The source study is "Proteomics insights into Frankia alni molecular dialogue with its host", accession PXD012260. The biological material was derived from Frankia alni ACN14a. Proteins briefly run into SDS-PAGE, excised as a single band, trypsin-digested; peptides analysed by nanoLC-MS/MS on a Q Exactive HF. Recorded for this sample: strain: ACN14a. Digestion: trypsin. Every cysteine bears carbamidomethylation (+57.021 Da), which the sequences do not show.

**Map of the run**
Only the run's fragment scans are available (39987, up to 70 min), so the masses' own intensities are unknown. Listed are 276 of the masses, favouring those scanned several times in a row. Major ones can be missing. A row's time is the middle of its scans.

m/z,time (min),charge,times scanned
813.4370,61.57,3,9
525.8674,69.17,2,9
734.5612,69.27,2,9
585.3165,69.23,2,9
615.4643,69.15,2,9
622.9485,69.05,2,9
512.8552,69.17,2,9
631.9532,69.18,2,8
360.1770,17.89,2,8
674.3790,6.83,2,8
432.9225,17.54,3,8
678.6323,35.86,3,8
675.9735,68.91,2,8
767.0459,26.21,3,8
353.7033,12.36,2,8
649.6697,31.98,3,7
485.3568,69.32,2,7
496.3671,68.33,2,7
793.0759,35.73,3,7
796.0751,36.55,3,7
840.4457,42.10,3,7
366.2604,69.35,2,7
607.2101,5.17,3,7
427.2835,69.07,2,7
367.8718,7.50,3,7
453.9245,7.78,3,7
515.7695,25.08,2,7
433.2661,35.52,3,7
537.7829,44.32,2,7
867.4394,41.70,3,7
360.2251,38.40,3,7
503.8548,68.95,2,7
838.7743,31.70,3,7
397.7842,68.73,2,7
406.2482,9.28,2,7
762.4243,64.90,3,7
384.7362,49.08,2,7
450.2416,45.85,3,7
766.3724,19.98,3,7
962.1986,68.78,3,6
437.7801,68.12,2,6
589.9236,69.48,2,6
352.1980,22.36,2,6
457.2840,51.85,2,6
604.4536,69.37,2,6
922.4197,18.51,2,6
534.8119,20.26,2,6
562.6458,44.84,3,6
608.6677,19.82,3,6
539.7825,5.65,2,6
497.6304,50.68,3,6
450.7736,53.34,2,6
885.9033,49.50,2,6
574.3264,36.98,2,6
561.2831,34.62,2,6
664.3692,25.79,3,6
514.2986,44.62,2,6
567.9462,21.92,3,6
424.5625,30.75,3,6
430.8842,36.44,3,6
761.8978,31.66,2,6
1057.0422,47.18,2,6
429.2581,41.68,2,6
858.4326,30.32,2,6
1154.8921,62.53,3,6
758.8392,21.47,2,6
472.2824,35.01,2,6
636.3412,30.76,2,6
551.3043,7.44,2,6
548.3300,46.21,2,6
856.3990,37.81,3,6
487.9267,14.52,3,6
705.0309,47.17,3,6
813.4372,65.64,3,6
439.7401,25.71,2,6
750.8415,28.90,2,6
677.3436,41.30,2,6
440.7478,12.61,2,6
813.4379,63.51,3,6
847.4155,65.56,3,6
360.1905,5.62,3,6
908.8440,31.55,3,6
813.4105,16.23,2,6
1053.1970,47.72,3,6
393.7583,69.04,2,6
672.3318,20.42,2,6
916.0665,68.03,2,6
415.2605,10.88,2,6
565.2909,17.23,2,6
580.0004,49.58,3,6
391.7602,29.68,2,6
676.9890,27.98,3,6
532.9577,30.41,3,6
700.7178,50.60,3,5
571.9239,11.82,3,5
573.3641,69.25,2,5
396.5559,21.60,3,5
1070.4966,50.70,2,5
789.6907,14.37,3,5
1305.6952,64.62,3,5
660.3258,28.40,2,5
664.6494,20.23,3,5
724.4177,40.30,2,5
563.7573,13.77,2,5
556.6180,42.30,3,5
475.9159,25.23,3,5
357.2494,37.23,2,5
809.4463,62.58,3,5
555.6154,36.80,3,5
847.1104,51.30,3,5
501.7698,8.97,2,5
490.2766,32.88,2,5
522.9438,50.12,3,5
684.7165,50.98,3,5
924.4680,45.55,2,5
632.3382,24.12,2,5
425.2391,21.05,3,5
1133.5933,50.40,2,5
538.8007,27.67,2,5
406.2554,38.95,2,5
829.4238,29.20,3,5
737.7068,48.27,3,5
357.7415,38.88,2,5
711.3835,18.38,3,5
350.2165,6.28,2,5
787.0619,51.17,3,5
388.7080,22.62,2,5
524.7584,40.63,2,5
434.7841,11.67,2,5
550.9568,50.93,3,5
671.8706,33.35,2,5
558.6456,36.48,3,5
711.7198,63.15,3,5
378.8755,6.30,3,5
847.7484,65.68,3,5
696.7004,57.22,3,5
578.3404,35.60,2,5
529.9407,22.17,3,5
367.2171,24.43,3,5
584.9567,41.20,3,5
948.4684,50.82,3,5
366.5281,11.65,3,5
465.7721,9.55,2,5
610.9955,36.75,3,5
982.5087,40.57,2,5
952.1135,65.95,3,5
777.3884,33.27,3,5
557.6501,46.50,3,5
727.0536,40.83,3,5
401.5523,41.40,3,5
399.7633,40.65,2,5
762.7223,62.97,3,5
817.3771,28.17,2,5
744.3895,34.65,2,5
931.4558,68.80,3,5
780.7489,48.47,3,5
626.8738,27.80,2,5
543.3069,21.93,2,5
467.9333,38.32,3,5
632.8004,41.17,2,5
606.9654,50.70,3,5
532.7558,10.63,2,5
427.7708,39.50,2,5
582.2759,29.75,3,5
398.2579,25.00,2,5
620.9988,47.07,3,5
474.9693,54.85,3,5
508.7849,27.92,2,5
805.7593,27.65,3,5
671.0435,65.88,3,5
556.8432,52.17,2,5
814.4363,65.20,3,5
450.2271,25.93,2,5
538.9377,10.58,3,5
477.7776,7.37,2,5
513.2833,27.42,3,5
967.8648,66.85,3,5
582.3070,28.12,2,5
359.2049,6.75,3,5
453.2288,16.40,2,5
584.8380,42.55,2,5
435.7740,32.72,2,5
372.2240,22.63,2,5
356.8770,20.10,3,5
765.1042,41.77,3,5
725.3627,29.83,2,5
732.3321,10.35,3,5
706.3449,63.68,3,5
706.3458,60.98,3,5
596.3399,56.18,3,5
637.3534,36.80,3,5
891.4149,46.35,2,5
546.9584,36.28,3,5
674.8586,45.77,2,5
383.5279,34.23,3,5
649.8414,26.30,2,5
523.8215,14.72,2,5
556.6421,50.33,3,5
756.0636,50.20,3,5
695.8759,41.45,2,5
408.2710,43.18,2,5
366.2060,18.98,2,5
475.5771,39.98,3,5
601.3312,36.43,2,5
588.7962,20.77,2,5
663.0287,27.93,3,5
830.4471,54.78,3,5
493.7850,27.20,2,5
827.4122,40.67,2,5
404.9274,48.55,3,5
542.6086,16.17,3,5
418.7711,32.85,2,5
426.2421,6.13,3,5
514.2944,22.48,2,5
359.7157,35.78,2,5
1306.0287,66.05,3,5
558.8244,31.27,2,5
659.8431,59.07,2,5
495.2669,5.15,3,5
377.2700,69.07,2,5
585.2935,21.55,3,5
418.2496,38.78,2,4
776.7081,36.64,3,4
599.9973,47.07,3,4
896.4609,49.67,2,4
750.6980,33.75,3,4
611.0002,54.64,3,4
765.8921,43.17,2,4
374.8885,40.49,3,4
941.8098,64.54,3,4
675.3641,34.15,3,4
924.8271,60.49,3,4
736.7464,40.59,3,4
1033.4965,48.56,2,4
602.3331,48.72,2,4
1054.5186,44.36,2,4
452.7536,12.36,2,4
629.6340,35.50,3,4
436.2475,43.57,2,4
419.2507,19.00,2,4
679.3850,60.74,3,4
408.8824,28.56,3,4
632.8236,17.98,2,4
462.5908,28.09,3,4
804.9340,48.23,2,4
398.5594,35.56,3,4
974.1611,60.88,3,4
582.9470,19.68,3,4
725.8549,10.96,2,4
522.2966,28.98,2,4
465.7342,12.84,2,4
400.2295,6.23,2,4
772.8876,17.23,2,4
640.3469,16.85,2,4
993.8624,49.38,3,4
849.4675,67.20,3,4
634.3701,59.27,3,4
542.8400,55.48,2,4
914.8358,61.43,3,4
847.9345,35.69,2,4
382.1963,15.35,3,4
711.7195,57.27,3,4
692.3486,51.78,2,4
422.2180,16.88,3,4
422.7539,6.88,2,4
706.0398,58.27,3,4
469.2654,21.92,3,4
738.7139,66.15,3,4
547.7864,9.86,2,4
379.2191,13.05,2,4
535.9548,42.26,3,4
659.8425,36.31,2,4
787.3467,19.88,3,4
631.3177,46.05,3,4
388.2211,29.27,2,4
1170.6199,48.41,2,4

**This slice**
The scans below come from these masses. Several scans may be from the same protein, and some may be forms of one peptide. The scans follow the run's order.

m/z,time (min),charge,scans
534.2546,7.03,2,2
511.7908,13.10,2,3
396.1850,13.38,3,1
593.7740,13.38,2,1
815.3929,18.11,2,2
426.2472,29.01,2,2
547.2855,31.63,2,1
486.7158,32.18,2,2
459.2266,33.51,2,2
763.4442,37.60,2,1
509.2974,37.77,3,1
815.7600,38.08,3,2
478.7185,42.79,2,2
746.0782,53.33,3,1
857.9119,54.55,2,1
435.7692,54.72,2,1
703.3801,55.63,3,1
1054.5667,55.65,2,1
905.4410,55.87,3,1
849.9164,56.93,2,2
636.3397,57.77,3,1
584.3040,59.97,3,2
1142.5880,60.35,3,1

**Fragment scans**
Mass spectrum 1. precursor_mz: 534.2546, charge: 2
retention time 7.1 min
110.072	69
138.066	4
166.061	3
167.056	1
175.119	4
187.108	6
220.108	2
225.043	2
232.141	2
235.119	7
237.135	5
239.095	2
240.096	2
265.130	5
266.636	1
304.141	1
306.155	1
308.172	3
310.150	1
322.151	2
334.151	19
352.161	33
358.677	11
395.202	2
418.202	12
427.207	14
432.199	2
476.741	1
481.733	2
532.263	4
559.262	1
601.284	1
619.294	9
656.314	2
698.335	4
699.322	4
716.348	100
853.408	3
Explained peaks:
716.348,y6
110.072,imm H
352.161,b3
334.151,b3-H2O
427.207,y7 2+
418.202,y7-H2O 2+
358.677,y6 2+
619.294,y5
235.119,internal HP
187.108,a2
237.135,internal VH
532.263,y4
699.322,y6-NH3
175.119,y1
698.335,y6-H2O
853.408,y7
395.202,y3
232.141,y2
322.151,internal HPS
304.141,internal HPS-H2O
266.636,y4 2+
601.284,y5-H2O
310.150,y5 2+
476.741,y8 2+
Match: DVHPSHYGR
Confidence: 0.99

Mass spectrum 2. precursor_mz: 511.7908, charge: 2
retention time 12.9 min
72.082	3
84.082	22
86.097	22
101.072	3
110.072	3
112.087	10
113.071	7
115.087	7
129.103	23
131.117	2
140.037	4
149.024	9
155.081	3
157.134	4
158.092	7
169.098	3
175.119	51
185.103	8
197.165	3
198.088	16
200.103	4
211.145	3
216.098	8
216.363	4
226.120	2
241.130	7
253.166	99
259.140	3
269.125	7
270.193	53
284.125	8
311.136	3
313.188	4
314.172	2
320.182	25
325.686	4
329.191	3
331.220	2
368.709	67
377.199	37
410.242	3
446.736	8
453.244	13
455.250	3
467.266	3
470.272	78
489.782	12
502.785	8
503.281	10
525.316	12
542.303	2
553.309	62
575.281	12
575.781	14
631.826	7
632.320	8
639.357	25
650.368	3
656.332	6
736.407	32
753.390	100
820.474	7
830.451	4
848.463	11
Explained peaks:
753.390,y7
253.166,b2-NH3
470.272,y4
553.309,b5
270.193,b2
175.119,y1
377.199,y7 2+
86.097,imm L/I
453.244,y4-NH3
525.316,a5
848.463,b8
503.281,parent-NH3 2+
112.087,imm R-NH3
446.736,y8-NH3 2+
502.785,parent-H2O 2+
284.125,internal PGE
158.092,y1-NH3
820.474,a8
656.332,y6
325.686,b6 2+
830.451,b8-H2O
650.368,b6
455.250,y8 2+
259.140,y2-NH3
155.081,internal PG
Match: LRPGEPPTR
Confidence: 0.99

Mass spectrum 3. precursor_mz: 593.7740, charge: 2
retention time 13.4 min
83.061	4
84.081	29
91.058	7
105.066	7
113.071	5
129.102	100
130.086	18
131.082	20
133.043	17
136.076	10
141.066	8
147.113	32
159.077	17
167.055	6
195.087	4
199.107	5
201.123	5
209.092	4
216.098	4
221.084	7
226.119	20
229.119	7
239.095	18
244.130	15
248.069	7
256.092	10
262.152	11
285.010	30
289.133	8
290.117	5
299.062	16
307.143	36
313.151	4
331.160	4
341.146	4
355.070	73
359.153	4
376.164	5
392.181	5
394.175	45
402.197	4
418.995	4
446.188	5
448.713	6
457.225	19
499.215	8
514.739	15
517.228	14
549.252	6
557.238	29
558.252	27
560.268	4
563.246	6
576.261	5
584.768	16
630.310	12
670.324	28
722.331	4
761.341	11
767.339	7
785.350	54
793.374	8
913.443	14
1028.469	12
Explained peaks:
129.102,y1-H2O
785.350,y6
394.175,y3
307.143,y2
147.113,y1
557.238,y4
84.081,imm K-NH3
670.324,y5
558.252,y9 2+
131.082,a2
457.225,y7 2+
130.086,y1-NH3
133.043,imm C(cam)
159.077,b2
584.768,parent-H2O 2+
244.130,internal DK
514.739,y8 2+
913.443,y7
517.228,b5
1028.469,y8
630.310,b6
136.076,imm Y
256.092,b3-H2O
499.215,b5-H2O
141.066,b2-H2O
793.374,b7
289.133,y2-H2O
229.119,internal DL
767.339,y6-H2O
248.069,internal SC
448.713,y7-NH3 2+
549.252,y9-H2O 2+
201.123,internal DL-CO
392.181,internal DLY
446.188,internal SDKD
376.164,y3-H2O
290.117,y2-NH3
331.160,internal SDK
313.151,internal SDK-H2O
359.153,internal DKD
402.197,b4
Match: ASDKDLYSCK
Confidence: 0.99

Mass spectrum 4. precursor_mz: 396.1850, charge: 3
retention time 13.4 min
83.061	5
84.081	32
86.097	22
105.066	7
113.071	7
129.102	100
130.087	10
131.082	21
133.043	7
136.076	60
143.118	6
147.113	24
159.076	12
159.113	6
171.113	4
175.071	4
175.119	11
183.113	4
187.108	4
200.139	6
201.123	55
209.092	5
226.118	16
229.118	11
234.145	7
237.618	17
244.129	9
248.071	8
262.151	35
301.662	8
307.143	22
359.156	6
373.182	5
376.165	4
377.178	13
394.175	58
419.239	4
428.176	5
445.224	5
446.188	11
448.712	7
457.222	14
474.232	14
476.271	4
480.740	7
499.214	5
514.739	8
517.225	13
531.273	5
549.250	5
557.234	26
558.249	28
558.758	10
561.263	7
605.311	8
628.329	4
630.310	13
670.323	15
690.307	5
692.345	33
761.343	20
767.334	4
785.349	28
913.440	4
The same neutral mass as scan 3, at another charge and at about the same time. Shared peaks include that scan's y3, y4, y5, y6, y7, y7 2+, y8 2+ and y9 2+.
Explained peaks:
129.102,y1-H2O
136.076,imm Y
394.175,y3
84.081,imm K-NH3
785.349,y6
558.249,y9 2+
557.234,y4
147.113,y1
86.097,imm L/I
307.143,y2
131.082,a2
670.323,y5
457.222,y7 2+
517.225,b5
630.310,b6
159.076,b2
446.188,internal SDKD
130.087,y1-NH3
244.129,internal DK
514.739,y8 2+
248.071,internal SC
133.043,imm C(cam)
448.712,y7-NH3 2+
359.156,internal DKD
499.214,b5-H2O
549.250,y9-H2O 2+
376.165,y3-H2O
767.334,y6-H2O
913.440,y7
Match: ASDKDLYSCK
Confidence: 0.99
Likely interfering peptide: DLAKAESPDSR/3 at m/z 396.87, with y1 175.119, b2 229.118, y2 262.151, y3 377.178, y4 474.232, y5 561.263, b6 628.329, y6 690.307, y7 761.343

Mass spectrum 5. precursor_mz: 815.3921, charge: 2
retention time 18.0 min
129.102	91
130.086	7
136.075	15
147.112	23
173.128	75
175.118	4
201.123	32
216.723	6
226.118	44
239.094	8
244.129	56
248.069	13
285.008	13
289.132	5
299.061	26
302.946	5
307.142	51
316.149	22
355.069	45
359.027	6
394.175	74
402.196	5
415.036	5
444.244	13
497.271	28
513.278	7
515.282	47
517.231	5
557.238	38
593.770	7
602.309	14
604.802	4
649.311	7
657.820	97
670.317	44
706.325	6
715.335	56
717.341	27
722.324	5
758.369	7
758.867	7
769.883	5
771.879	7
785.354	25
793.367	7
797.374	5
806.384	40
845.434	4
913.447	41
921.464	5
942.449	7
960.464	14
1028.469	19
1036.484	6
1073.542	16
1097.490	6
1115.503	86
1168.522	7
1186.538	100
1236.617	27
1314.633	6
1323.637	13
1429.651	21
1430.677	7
Against scan 3, this peptide measures about 443.24 Da heavier. Shared peaks include that scan's y1, y2, y3, y4, y5, y6, y7 and y8. Shifted by that mass: scan 3's b2 to 602.309 (b6 here), b4 to 845.434 (b8 here), b5 to 960.464 (b9 here), b6 to 1073.542 (b10 here), b7 to 1236.617 (b11 here).
Explained peaks:
1186.538,y10
657.820,y11 2+
129.102,y1-H2O
1115.503,y9
173.128,a2
394.175,y3
244.129,internal DK
715.335,y12 2+
307.142,y2
515.282,b5
670.317,y5
913.447,y7
806.384,parent-H2O 2+
557.238,y4
201.123,b2
497.271,b5-H2O
717.341,b7
1236.617,b11
785.354,y6
147.112,y1
316.149,b3
1429.651,y12
1028.469,y8
1073.542,b10
136.075,imm Y
602.309,b6
960.464,b9
1323.637,b12
248.069,internal SC
444.244,b4
593.770,y10 2+
942.449,b9-H2O
130.086,y1-NH3
771.879,y13 2+
1168.522,y10-H2O
649.311,y11-NH3 2+
1314.633,y11
1097.490,y9-H2O
706.325,y12-H2O 2+
289.132,y2-H2O
402.196,internal DKAS
845.434,b8
Match: SLDKASDKDLYSCK
Confidence: 0.99

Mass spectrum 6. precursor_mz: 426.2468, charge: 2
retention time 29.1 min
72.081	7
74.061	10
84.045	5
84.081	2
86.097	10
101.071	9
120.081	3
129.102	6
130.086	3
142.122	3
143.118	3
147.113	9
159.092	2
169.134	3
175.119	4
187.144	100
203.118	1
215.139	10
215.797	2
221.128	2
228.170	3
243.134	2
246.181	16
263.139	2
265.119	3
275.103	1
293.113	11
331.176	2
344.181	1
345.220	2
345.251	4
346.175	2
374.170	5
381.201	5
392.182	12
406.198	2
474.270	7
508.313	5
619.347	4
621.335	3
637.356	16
Explained peaks:
187.144,a2
246.181,y2
637.356,y5
392.182,internal EYV
293.113,internal EY
86.097,imm L/I
74.061,a1
215.139,b2
147.113,y1
72.081,imm V
129.102,y1-H2O
508.313,y4
374.170,internal EYV-H2O
84.045,imm E-H2O
619.347,y5-H2O
345.251,y3
265.119,internal EY-CO
130.086,y1-NH3
228.170,y2-H2O
243.134,internal IE
263.139,internal YV
84.081,imm K-NH3
406.198,internal IEY
275.103,internal EY-H2O
344.181,b3
Match: TIEYVVK
Confidence: 0.99

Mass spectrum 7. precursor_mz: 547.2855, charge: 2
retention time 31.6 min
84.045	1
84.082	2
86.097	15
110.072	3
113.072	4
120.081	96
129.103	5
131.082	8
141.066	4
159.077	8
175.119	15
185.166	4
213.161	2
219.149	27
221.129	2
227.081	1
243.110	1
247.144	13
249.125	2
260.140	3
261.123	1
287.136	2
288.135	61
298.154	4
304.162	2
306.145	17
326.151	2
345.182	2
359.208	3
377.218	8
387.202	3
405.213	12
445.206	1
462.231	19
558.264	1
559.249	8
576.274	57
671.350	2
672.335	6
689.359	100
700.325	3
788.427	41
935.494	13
Explained peaks:
689.359,b7
120.081,imm F
288.135,b3-H2O
576.274,y5
788.427,y7
219.149,internal FV-CO
462.231,y4
306.145,b3
175.119,y1
86.097,imm L/I
247.144,internal FV
935.494,y8
405.213,b4
131.082,a2
159.077,b2
377.218,a4
559.249,y5-NH3
672.335,b7-NH3
141.066,b2-H2O
185.166,internal VI-CO
387.202,b4-H2O
671.350,b7-H2O
221.129,internal TF-CO
304.162,y2
213.161,internal VI
345.182,y6 2+
249.125,internal TF
287.136,y2-NH3
84.045,imm E-H2O
558.264,y5-H2O
445.206,y4-NH3
Match: GTFVINGTER
Confidence: 0.99

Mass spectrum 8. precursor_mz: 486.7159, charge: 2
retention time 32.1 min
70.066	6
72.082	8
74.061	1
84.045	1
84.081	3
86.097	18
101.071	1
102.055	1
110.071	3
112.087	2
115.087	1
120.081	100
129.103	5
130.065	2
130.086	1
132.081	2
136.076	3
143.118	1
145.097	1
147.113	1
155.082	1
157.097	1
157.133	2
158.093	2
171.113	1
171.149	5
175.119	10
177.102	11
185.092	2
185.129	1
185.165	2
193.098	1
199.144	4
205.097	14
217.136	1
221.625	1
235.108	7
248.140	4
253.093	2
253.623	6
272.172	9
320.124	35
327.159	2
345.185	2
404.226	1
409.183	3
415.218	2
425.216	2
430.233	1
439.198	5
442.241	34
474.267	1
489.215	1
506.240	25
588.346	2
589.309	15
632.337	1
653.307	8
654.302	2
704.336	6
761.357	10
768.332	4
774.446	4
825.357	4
Explained peaks:
120.081,imm F
320.124,b3
442.241,y4-CH4SO
506.240,y4
589.309,y5-CH4SO
205.097,b2
177.102,a2
175.119,y1
761.357,y7-CH4SO
653.307,y5
704.336,y6-CH4SO
70.066,imm P
253.623,y4 2+
825.357,y7
768.332,y6
409.183,y3
112.087,imm R-NH3
327.159,y5 2+
158.093,y1-NH3
185.092,internal PS
221.625,y4-CH4SO 2+
489.215,y4-NH3
157.097,internal PS-CO
Match: FGDFPSM(ox)R
Confidence: 0.99

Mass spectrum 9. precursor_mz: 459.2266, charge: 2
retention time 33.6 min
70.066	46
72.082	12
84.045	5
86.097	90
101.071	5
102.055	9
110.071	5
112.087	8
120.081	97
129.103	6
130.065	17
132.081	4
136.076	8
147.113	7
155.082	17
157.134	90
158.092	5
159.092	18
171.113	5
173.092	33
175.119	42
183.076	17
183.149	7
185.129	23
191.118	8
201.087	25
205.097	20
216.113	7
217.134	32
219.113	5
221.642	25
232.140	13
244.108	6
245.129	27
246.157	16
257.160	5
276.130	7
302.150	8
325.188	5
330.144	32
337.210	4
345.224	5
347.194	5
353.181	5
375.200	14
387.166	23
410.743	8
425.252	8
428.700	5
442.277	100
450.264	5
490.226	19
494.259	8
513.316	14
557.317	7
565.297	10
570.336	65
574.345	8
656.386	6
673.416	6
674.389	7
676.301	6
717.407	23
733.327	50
Explained peaks:
86.097,imm L/I
157.134,a2
733.327,y6
175.119,y1
330.144,y5-NH3 2+
185.129,b2
490.226,y4
159.092,imm W
246.157,y2
375.200,y3
102.055,imm E
112.087,imm R-NH3
676.301,y5
158.092,y1-NH3
84.045,imm E-H2O
Match: ALGWDEAR
Confidence: 0.99
Likely interfering peptide: EAFGAPIGR/2 at m/z 459.25, with b2 201.087, y2 232.140, y3 345.224, y4 442.277, y5 513.316, y6 570.336, y7 717.407

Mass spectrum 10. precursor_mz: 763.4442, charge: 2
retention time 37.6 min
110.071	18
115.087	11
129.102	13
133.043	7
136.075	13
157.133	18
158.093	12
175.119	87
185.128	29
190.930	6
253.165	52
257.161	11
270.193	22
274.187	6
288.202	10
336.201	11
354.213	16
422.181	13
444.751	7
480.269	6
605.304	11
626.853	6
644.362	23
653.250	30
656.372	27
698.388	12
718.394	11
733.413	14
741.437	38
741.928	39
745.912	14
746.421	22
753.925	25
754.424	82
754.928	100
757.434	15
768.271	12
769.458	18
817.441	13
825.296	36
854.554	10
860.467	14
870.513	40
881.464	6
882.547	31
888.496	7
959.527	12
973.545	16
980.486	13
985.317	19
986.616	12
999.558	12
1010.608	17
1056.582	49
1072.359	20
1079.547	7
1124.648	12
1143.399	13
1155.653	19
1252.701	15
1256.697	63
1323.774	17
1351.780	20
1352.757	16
Explained peaks:
754.928,parent-NH3 2+
175.119,y1
1256.697,y11
253.165,b2-NH3
1056.582,y9
870.513,y7
882.547,b8
656.372,b6
270.193,b2
1351.780,b12
1155.653,y10
769.458,b7
1323.774,a12
1010.608,b9
354.213,b3-NH3
1252.701,b11
757.434,y6
999.558,y8
698.388,y12-NH3 2+
1124.648,b10
158.093,y1-NH3
257.161,y2-NH3
274.187,y2
626.853,b11 2+
Match: LRTVGELIQNQVR
Confidence: 0.99

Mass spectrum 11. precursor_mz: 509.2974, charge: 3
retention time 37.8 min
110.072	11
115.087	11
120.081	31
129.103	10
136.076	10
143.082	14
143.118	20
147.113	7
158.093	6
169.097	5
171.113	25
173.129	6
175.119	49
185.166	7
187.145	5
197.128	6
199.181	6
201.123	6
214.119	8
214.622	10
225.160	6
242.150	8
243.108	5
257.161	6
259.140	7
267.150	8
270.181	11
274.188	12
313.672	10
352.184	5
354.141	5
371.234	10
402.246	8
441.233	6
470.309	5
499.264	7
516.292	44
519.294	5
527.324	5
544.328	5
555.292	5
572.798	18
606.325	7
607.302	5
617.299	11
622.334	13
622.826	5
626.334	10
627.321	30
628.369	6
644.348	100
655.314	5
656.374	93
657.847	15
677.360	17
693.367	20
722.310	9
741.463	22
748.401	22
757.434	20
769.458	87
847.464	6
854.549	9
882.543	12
Same neutral mass as scan 10, at another charge and at about the same time. The peaks in common include that scan's b6, b7, b8, y1, y2 and y6.
Explained peaks:
644.348,y5
656.374,b6
769.458,b7
175.119,y1
516.292,y4
627.321,y5-NH3
741.463,a7
757.434,y6
274.188,y2
882.543,b8
854.549,a8
242.150,internal IQ
402.246,y3
499.264,y4-NH3
173.129,internal TV-CO
257.161,y2-NH3
158.093,y1-NH3
201.123,internal TV
243.108,internal QN
470.309,b4
Match: LRTVGELIQNQVR
Confidence: 0.99

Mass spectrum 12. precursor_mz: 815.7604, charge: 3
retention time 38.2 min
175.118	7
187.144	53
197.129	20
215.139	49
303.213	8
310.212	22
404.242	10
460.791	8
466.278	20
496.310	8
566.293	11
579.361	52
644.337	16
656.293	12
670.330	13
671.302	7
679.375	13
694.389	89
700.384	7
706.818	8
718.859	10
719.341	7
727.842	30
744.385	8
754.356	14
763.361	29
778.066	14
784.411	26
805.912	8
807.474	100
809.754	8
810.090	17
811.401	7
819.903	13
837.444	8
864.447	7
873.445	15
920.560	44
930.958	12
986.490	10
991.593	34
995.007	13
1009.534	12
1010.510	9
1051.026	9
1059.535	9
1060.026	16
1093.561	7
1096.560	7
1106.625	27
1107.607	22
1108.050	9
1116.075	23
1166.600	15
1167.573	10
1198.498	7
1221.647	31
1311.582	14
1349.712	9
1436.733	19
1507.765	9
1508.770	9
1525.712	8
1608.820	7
Explained peaks:
807.474,y6
694.389,y5
187.144,a2
579.361,y4
215.139,b2
920.560,y7
991.593,y8
1221.647,y10
727.842,b13 2+
763.361,b14 2+
1106.625,y9
1116.075,y19 2+
310.212,b3-H2O
197.129,b2-H2O
466.278,y3
1436.733,y12
810.090,parent-NH3 3+
873.445,y15 2+
1166.600,y20 2+
754.356,b14-H2O 2+
778.066,y20 3+
670.330,b12 2+
819.903,b15 2+
995.007,y17 2+
930.958,y16 2+
1009.534,b9
986.490,y17-NH3 2+
404.242,y6 2+
1508.770,y13 isotope
1059.535,y18 2+
1051.026,y18-NH3 2+
1507.765,y13
1349.712,y11
837.444,b7
1525.712,b14
744.385,y19 3+
303.213,y2
496.310,y8 2+
460.791,y7 2+
809.754,parent-H2O 3+
811.401,b15-NH3 2+
1096.560,b10
700.384,b6
1608.820,y14
864.447,y15-H2O 2+
719.341,b13-NH3 2+
Match: ITLEKDHTASQDDALLDIYRK
Confidence: 0.99

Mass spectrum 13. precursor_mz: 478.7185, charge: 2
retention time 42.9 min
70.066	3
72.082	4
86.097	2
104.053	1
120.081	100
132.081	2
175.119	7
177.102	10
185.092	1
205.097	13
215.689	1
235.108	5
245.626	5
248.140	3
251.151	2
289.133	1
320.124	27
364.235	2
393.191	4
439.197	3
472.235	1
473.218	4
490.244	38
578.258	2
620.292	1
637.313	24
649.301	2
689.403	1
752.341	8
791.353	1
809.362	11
Compared with scan 8, this peptide measures about 15.99 Da lighter. Shared peaks include scan 8's b2, b3 and y1. Moved by the same mass, divided by the ion's charge: scan 8's y3 to 393.191, y4 to 490.244, y4 2+ to 245.626, y5 to 637.313, y6 to 752.341.
Explained peaks:
120.081,imm F
490.244,y4
320.124,b3
637.313,y5
205.097,b2
809.362,y7
177.102,a2
752.341,y6
175.119,y1
245.626,y4 2+
473.218,y4-NH3
393.191,y3
70.066,imm P
289.133,y2-NH3
472.235,y4-H2O
791.353,y7-H2O
185.092,internal PS
104.053,imm M
620.292,y5-NH3
Match: FGDFPSMR
Confidence: 0.99

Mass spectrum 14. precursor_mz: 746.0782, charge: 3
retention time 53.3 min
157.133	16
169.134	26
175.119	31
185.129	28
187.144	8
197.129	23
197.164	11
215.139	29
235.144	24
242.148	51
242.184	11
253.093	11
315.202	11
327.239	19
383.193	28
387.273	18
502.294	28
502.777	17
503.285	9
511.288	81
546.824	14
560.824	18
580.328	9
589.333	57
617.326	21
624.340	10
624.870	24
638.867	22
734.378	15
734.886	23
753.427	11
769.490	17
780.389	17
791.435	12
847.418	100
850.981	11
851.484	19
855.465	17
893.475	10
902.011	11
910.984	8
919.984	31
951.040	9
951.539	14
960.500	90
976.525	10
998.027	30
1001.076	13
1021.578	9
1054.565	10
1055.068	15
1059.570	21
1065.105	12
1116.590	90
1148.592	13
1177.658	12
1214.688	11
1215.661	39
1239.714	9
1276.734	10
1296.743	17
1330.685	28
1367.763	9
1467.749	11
Explained peaks:
847.418,y7
1116.590,y10
960.500,y8
511.288,b9 2+
589.333,b11 2+
1215.661,y11
175.119,y1
998.027,y18 2+
215.139,internal LT
1330.685,y12
502.294,y4
185.129,internal IA
197.129,internal LT-H2O
734.886,y13 2+ isotope
638.867,b12 2+
617.326,y5
1059.570,y9
387.273,y3
560.824,b10 2+
769.490,b7
502.777,b9-NH3 2+
157.133,internal IA-CO
1055.068,y19 2+ isotope
734.378,y13 2+
1177.658,b11
242.184,b2
1467.749,y13
253.093,internal HD
1054.565,y19 2+
1276.734,b12
580.328,b11-H2O 2+
1021.578,b9
187.144,internal LT-CO
Match: KLTLEIAHDVGVLTEDDIVR
Confidence: 0.99

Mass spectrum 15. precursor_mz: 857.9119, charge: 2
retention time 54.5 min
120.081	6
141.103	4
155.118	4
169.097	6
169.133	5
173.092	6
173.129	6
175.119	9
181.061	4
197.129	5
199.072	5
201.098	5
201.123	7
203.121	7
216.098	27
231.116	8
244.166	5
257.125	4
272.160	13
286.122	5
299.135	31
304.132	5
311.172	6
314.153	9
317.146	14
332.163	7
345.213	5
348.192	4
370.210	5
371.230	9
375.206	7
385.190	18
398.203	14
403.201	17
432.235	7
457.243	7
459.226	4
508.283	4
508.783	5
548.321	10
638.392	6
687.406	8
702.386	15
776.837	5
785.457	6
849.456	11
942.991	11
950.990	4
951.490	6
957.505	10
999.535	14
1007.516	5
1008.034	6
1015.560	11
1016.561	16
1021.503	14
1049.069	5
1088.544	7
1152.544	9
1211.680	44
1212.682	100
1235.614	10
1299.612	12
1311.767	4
Explained peaks:
299.135,b3-H2O
216.098,b2
702.386,y6
317.146,b3
1021.503,y9
398.203,b4-H2O
1299.612,y11
849.456,y7
957.505,y9-CH4SO
1235.614,y11-CH4SO
1152.544,y10
1088.544,y10-CH4SO
785.457,y7-CH4SO
638.392,y6-CH4SO
120.081,imm F
199.072,b2-NH3
244.166,y2
345.213,y3
348.192,internal TVF
459.226,internal PLM(ox)T
Match: SQTVFMGDFPLM(ox)TPK
Confidence: 0.99
Likely interfering peptide: VMTAVPVPAVAEPYIR/2 at m/z 856.97, with y1 175.119, b2 231.116, b3 332.163, b4 403.201, y4 548.321, y9 1015.560, y11 1211.680

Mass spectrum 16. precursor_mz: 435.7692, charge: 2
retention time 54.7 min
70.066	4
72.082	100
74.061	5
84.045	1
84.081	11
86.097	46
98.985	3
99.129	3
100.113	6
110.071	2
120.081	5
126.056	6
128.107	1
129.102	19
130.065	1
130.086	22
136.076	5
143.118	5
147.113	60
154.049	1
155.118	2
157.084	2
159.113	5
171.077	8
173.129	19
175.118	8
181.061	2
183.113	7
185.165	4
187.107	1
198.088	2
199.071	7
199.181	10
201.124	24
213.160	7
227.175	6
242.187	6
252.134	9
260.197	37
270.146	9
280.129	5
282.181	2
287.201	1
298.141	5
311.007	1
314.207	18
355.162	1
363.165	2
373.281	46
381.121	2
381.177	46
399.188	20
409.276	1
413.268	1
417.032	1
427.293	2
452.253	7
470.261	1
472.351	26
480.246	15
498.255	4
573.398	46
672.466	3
Explained peaks:
72.082,imm V
147.113,y1
86.097,imm L/I
373.281,y3
381.177,b4-H2O
573.398,y5
260.197,y2
472.351,y4
201.124,internal VT
130.086,y1-NH3
399.188,b4
129.102,y1-H2O
173.129,internal VT-CO
314.207,internal TVL
480.246,b5-H2O
84.081,imm K-NH3
199.181,internal LL-CO
270.146,a3
171.077,a2
183.113,internal VT-H2O
199.071,b2
213.160,internal VL
242.187,y2-H2O
227.175,internal LL
74.061,imm T
159.113,internal SV-CO
298.141,b3
280.129,b3-H2O
498.255,b5
185.165,internal VL-CO
672.466,y6
181.061,b2-H2O
427.293,internal TVLL
187.107,internal SV
84.045,a1
470.261,a5
287.201,y5 2+
Match: (pyro)-QSVTVLLK
Confidence: 0.99

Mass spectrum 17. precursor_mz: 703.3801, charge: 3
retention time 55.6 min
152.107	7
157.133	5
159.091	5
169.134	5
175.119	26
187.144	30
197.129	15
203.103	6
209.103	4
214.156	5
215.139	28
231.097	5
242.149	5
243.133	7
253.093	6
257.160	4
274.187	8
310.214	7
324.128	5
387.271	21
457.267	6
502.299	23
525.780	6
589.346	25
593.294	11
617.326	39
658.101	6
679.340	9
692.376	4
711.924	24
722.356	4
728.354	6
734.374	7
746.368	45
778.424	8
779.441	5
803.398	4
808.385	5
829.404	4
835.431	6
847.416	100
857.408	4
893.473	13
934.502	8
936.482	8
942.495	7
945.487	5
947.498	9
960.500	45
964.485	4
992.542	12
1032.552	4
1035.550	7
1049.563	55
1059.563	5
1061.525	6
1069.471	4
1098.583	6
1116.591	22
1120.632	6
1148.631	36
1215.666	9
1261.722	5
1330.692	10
Relative to scan 14, this peptide measures about 128.09 Da lighter. The peaks in common include that scan's y5, y7, y8, y9, y10, y11, y12 and y13 2+. Moved by the same mass: that scan's b9 to 893.473 (b8 here), b11 to 1049.563 (b10 here), b12 to 1148.631 (b11 here).
Explained peaks:
847.416,y7
1049.563,b10
746.368,y6
960.500,y8
617.326,y5
1148.631,b11
187.144,a2
215.139,b2
175.119,y1
502.299,y4
1116.591,y10
387.271,y3
197.129,b2-H2O
893.473,b8
992.542,b9
1330.692,y12
1215.666,y11
947.498,y17 2+
274.187,y2
734.374,y13 2+
310.214,b3-H2O
243.133,internal LE
942.495,y8-H2O
203.103,internal TE-CO
728.354,y6-H2O
1120.632,a11
1098.583,y10-H2O
253.093,internal HD
457.267,b4
324.128,internal AHD
231.097,internal TE
1261.722,b12
1059.563,y9
209.103,internal AH
829.404,y7-H2O
257.160,y2-NH3
Match: LTLEIAHDVGVLTEDDIVR
Confidence: 0.99

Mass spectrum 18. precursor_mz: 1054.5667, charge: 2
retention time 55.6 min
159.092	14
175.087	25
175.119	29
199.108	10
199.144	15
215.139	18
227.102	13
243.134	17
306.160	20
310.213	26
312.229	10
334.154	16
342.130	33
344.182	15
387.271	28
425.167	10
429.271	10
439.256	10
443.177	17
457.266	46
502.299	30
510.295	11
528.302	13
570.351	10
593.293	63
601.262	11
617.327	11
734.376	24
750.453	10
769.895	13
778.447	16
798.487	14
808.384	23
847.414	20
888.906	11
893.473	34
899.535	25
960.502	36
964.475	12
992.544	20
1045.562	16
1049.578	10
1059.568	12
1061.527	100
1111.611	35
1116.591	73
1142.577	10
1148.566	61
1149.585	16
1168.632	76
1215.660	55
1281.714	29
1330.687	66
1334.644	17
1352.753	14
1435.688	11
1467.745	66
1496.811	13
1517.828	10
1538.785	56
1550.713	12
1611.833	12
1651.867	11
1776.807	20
Same neutral mass as scan 17, at another charge and at about the same time. Recurring here: scan 17's y5, y7, y8, y9, y10, y11, y12 and y13 2+.
Explained peaks:
1116.591,y10
1330.687,y12
1467.745,y13
1538.785,y14
1215.660,y11
457.266,b4
960.502,y8
893.473,b8
502.299,y4
175.119,y1
387.271,y3
310.213,b3-H2O
734.376,y13 2+
992.544,b9
847.414,y7
215.139,b2
243.134,internal LE
778.447,b7
1045.562,parent-H2O 2+
344.182,internal TLE
769.895,y14 2+
1059.568,y9
617.327,y5
1651.867,y15
439.256,b4-H2O
570.351,b5
429.271,a4
750.453,a7
Match: LTLEIAHDVGVLTEDDIVR
Confidence: 0.99
Likely interfering peptide: FWPEDTWSPGVSQPSFDK/2 at m/z 1055.48, with b2 334.154, y5 593.293, y7 808.384, y9 964.475, y10 1061.527, y11 1148.566, y12 1334.644, y13 1435.688, y14 1550.713, y16 1776.807

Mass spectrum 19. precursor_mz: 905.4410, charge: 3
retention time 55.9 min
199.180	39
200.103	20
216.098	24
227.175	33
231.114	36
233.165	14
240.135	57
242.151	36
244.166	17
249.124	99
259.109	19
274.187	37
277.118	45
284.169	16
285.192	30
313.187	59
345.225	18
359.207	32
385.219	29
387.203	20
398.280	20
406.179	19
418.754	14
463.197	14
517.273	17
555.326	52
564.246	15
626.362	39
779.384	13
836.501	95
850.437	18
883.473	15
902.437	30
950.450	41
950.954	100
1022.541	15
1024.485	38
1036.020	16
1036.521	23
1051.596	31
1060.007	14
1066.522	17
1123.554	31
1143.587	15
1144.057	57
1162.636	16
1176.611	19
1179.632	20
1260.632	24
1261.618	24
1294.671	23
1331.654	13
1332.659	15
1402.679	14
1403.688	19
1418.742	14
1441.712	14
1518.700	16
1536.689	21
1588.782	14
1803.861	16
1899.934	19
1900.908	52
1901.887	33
Explained peaks:
249.124,a2
836.501,y8
555.326,y5
277.118,b2
626.362,y6
242.151,internal LAG
1051.596,y10
902.437,y16 2+
385.219,y3
1294.671,y12
259.109,b2-H2O
1899.934,y17-NH3
406.179,b3-H2O
1066.522,y19 2+
284.169,y2
1803.861,y16
1162.636,y11-NH3
564.246,b5-H2O
1441.712,y13
1588.782,y14
463.197,b4-H2O
418.754,y8 2+
Match: EFFGTSQLSQFM(ox)DQTNPLAGLTHK at M+1
Confidence: 0.99

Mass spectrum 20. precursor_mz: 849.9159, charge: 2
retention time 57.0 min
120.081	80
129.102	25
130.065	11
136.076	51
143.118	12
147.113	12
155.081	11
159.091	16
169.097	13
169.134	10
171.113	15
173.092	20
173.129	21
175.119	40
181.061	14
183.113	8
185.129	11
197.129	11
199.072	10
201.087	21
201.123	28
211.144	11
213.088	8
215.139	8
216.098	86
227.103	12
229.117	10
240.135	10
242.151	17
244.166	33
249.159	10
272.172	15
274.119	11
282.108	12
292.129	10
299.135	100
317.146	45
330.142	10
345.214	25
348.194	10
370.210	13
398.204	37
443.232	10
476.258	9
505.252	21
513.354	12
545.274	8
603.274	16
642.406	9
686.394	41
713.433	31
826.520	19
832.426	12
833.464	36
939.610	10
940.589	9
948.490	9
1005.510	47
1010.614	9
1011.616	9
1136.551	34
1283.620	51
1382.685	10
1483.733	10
Compared with scan 15, this peptide measures about 15.99 Da lighter. Shared peaks include that scan's b2, b3, y2 and y3. Moved by the same mass: scan 15's y6 to 686.394, y7 to 833.464, y9 to 1005.510, y10 to 1136.551, y11 to 1283.620.
Explained peaks:
299.135,b3-H2O
216.098,b2
120.081,imm F
1283.620,y11
1005.510,y9
317.146,b3
686.394,y6
398.204,b4-H2O
833.464,y7
1136.551,y10
244.166,y2
201.123,internal TV
345.214,y3
129.102,y1-H2O
173.129,internal TV-CO
147.113,y1
211.144,internal PL
443.232,internal PLMT
348.194,internal TVF
1382.685,y12
199.072,b2-NH3
1483.733,y13
948.490,y8
476.258,y4
545.274,b5-H2O
183.113,internal TV-H2O
Match: SQTVFMGDFPLMTPK
Confidence: 0.99

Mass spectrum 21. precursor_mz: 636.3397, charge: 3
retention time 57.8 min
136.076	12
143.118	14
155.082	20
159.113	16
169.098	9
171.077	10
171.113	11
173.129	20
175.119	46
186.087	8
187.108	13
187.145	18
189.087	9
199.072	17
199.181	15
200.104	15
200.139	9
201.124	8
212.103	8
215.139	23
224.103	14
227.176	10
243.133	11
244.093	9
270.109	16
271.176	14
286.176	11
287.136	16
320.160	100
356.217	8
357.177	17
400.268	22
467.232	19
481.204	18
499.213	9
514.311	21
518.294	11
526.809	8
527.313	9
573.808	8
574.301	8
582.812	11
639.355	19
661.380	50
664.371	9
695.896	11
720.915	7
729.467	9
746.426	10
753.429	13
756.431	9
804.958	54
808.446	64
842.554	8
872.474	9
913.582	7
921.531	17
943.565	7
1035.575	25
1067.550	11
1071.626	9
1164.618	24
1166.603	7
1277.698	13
Explained peaks:
808.446,y6
661.380,y5
175.119,y1
1035.575,y8
1164.618,y9
400.268,y3
514.311,y4
639.355,y10 2+
921.531,y7
357.177,internal LEN
199.072,b2-H2O
270.109,b3-H2O
287.136,internal SAQ
1277.698,y10
518.294,y8 2+
582.812,y9 2+
695.896,y11 2+
746.426,y12 2+
499.213,b5-H2O
189.087,a2
573.808,y9-H2O 2+
574.301,y9-NH3 2+
356.217,internal LLE
Match: ESAQTLLENLFFNPKR
Confidence: 0.99

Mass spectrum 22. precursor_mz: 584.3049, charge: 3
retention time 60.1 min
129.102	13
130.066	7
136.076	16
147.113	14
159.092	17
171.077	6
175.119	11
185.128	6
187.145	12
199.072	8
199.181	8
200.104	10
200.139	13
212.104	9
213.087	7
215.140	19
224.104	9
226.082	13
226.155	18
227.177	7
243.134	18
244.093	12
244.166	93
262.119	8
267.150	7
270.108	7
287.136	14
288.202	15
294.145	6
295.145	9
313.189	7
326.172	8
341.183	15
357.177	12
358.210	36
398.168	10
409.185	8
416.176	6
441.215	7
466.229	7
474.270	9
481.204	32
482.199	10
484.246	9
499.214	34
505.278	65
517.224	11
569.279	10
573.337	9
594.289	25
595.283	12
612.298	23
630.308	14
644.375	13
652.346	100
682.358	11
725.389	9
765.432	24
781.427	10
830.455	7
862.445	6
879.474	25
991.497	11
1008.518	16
Compared with scan 21, this peptide measures about 156.10 Da lighter. Moved by the same mass: scan 21's y3 to 244.166 (y2 here), y4 to 358.210 (y3 here), y5 to 505.278 (y4 here), y6 to 652.346 (y5 here), y7 to 765.432 (y6 here).
Explained peaks:
652.346,y5
244.166,y2
505.278,y4
358.210,y3
499.214,b5-H2O
879.474,y7
765.432,y6
612.298,b6-H2O
215.140,internal TL
243.134,internal LE
226.155,y2-H2O
1008.518,y8
341.183,y3-NH3
287.136,internal SAQ
147.113,y1
630.308,b6
226.082,internal EN-H2O
129.102,y1-H2O
187.145,internal TL-CO
357.177,internal LEN
244.093,internal EN
991.497,y8-NH3
517.224,b5
200.104,internal AQ
398.168,b4-H2O
212.104,internal NP
295.145,internal FF
725.389,b7-H2O
199.181,internal LL-CO
409.185,internal FFN
262.119,internal FN
199.072,b2-H2O
267.150,internal FF-CO
270.108,b3-H2O
227.177,internal LL
862.445,y7-NH3
416.176,b4
Match: ESAQTLLENLFFNPK
Confidence: 0.99

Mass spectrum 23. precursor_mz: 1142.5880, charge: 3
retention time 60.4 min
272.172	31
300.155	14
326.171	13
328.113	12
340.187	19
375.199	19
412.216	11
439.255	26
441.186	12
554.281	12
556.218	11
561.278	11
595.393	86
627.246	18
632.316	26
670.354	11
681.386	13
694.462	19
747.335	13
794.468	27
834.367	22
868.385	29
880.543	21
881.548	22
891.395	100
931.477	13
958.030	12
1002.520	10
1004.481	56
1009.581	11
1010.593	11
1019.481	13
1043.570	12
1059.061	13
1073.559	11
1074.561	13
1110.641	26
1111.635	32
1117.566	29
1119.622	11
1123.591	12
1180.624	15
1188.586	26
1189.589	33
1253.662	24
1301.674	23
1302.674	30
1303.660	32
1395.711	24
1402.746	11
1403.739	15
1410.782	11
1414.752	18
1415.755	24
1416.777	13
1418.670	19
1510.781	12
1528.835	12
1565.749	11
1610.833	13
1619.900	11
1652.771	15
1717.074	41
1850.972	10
Explained peaks:
891.395,y8
1004.481,y9
1117.566,y10
794.468,b7
632.316,y5
439.255,internal PLEV
375.199,y3
340.187,internal IEP
1418.670,y12
1652.771,y14
326.171,internal EVP
561.278,y4
1565.749,y13
1119.622,b10
Match: IIEPLEVPDLLALQTQSFDWLIGSDAWAER
Confidence: 0.90

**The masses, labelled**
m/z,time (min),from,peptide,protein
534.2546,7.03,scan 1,DVHPSHYGR,rpoB
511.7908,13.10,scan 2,LRPGEPPTR,rpoB
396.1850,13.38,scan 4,ASDKDLYSCK,rpoB
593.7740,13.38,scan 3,ASDKDLYSCK,rpoB
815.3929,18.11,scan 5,SLDKASDKDLYSCK,rpoB
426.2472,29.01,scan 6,TIEYVVK,rpoB
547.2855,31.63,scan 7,GTFVINGTER,rpoB
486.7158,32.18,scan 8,FGDFPSM(ox)R,rpoB
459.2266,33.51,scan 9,ALGWDEAR,rpoB
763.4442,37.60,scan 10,LRTVGELIQNQVR,rpoB
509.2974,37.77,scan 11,LRTVGELIQNQVR,rpoB
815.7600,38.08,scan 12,ITLEKDHTASQDDALLDIYRK,rpoB
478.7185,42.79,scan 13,FGDFPSMR,rpoB
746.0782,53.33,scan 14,KLTLEIAHDVGVLTEDDIVR,rpoB
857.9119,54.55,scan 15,SQTVFMGDFPLM(ox)TPK,rpoB
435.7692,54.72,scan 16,(pyro)-QSVTVLLK,rpoB
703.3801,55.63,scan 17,LTLEIAHDVGVLTEDDIVR,rpoB
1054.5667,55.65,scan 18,LTLEIAHDVGVLTEDDIVR,rpoB
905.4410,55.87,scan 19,EFFGTSQLSQFM(ox)DQTNPLAGLTHK at M+1,rpoB
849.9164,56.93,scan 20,SQTVFMGDFPLMTPK,rpoB
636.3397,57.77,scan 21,ESAQTLLENLFFNPKR,rpoB
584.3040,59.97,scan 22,ESAQTLLENLFFNPK,rpoB
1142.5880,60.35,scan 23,IIEPLEVPDLLALQTQSFDWLIGSDAWAER,rpoB

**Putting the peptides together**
- Scans 1, 2, 3, 4, 5, 6, 7, 8, 9, 10, 11, 12, 13, 14, 15, 16, 17, 18, 19, 20, 21, 22 and 23: 18 peptides of DNA-directed RNA polymerase subunit beta (rpoB, Q0RRT0). These scans cover residues 15-44, 125-149, 166-179, 208-223, 228-281, 295-321, 344-356, 395-418 and 440-448 of its 1141 residues.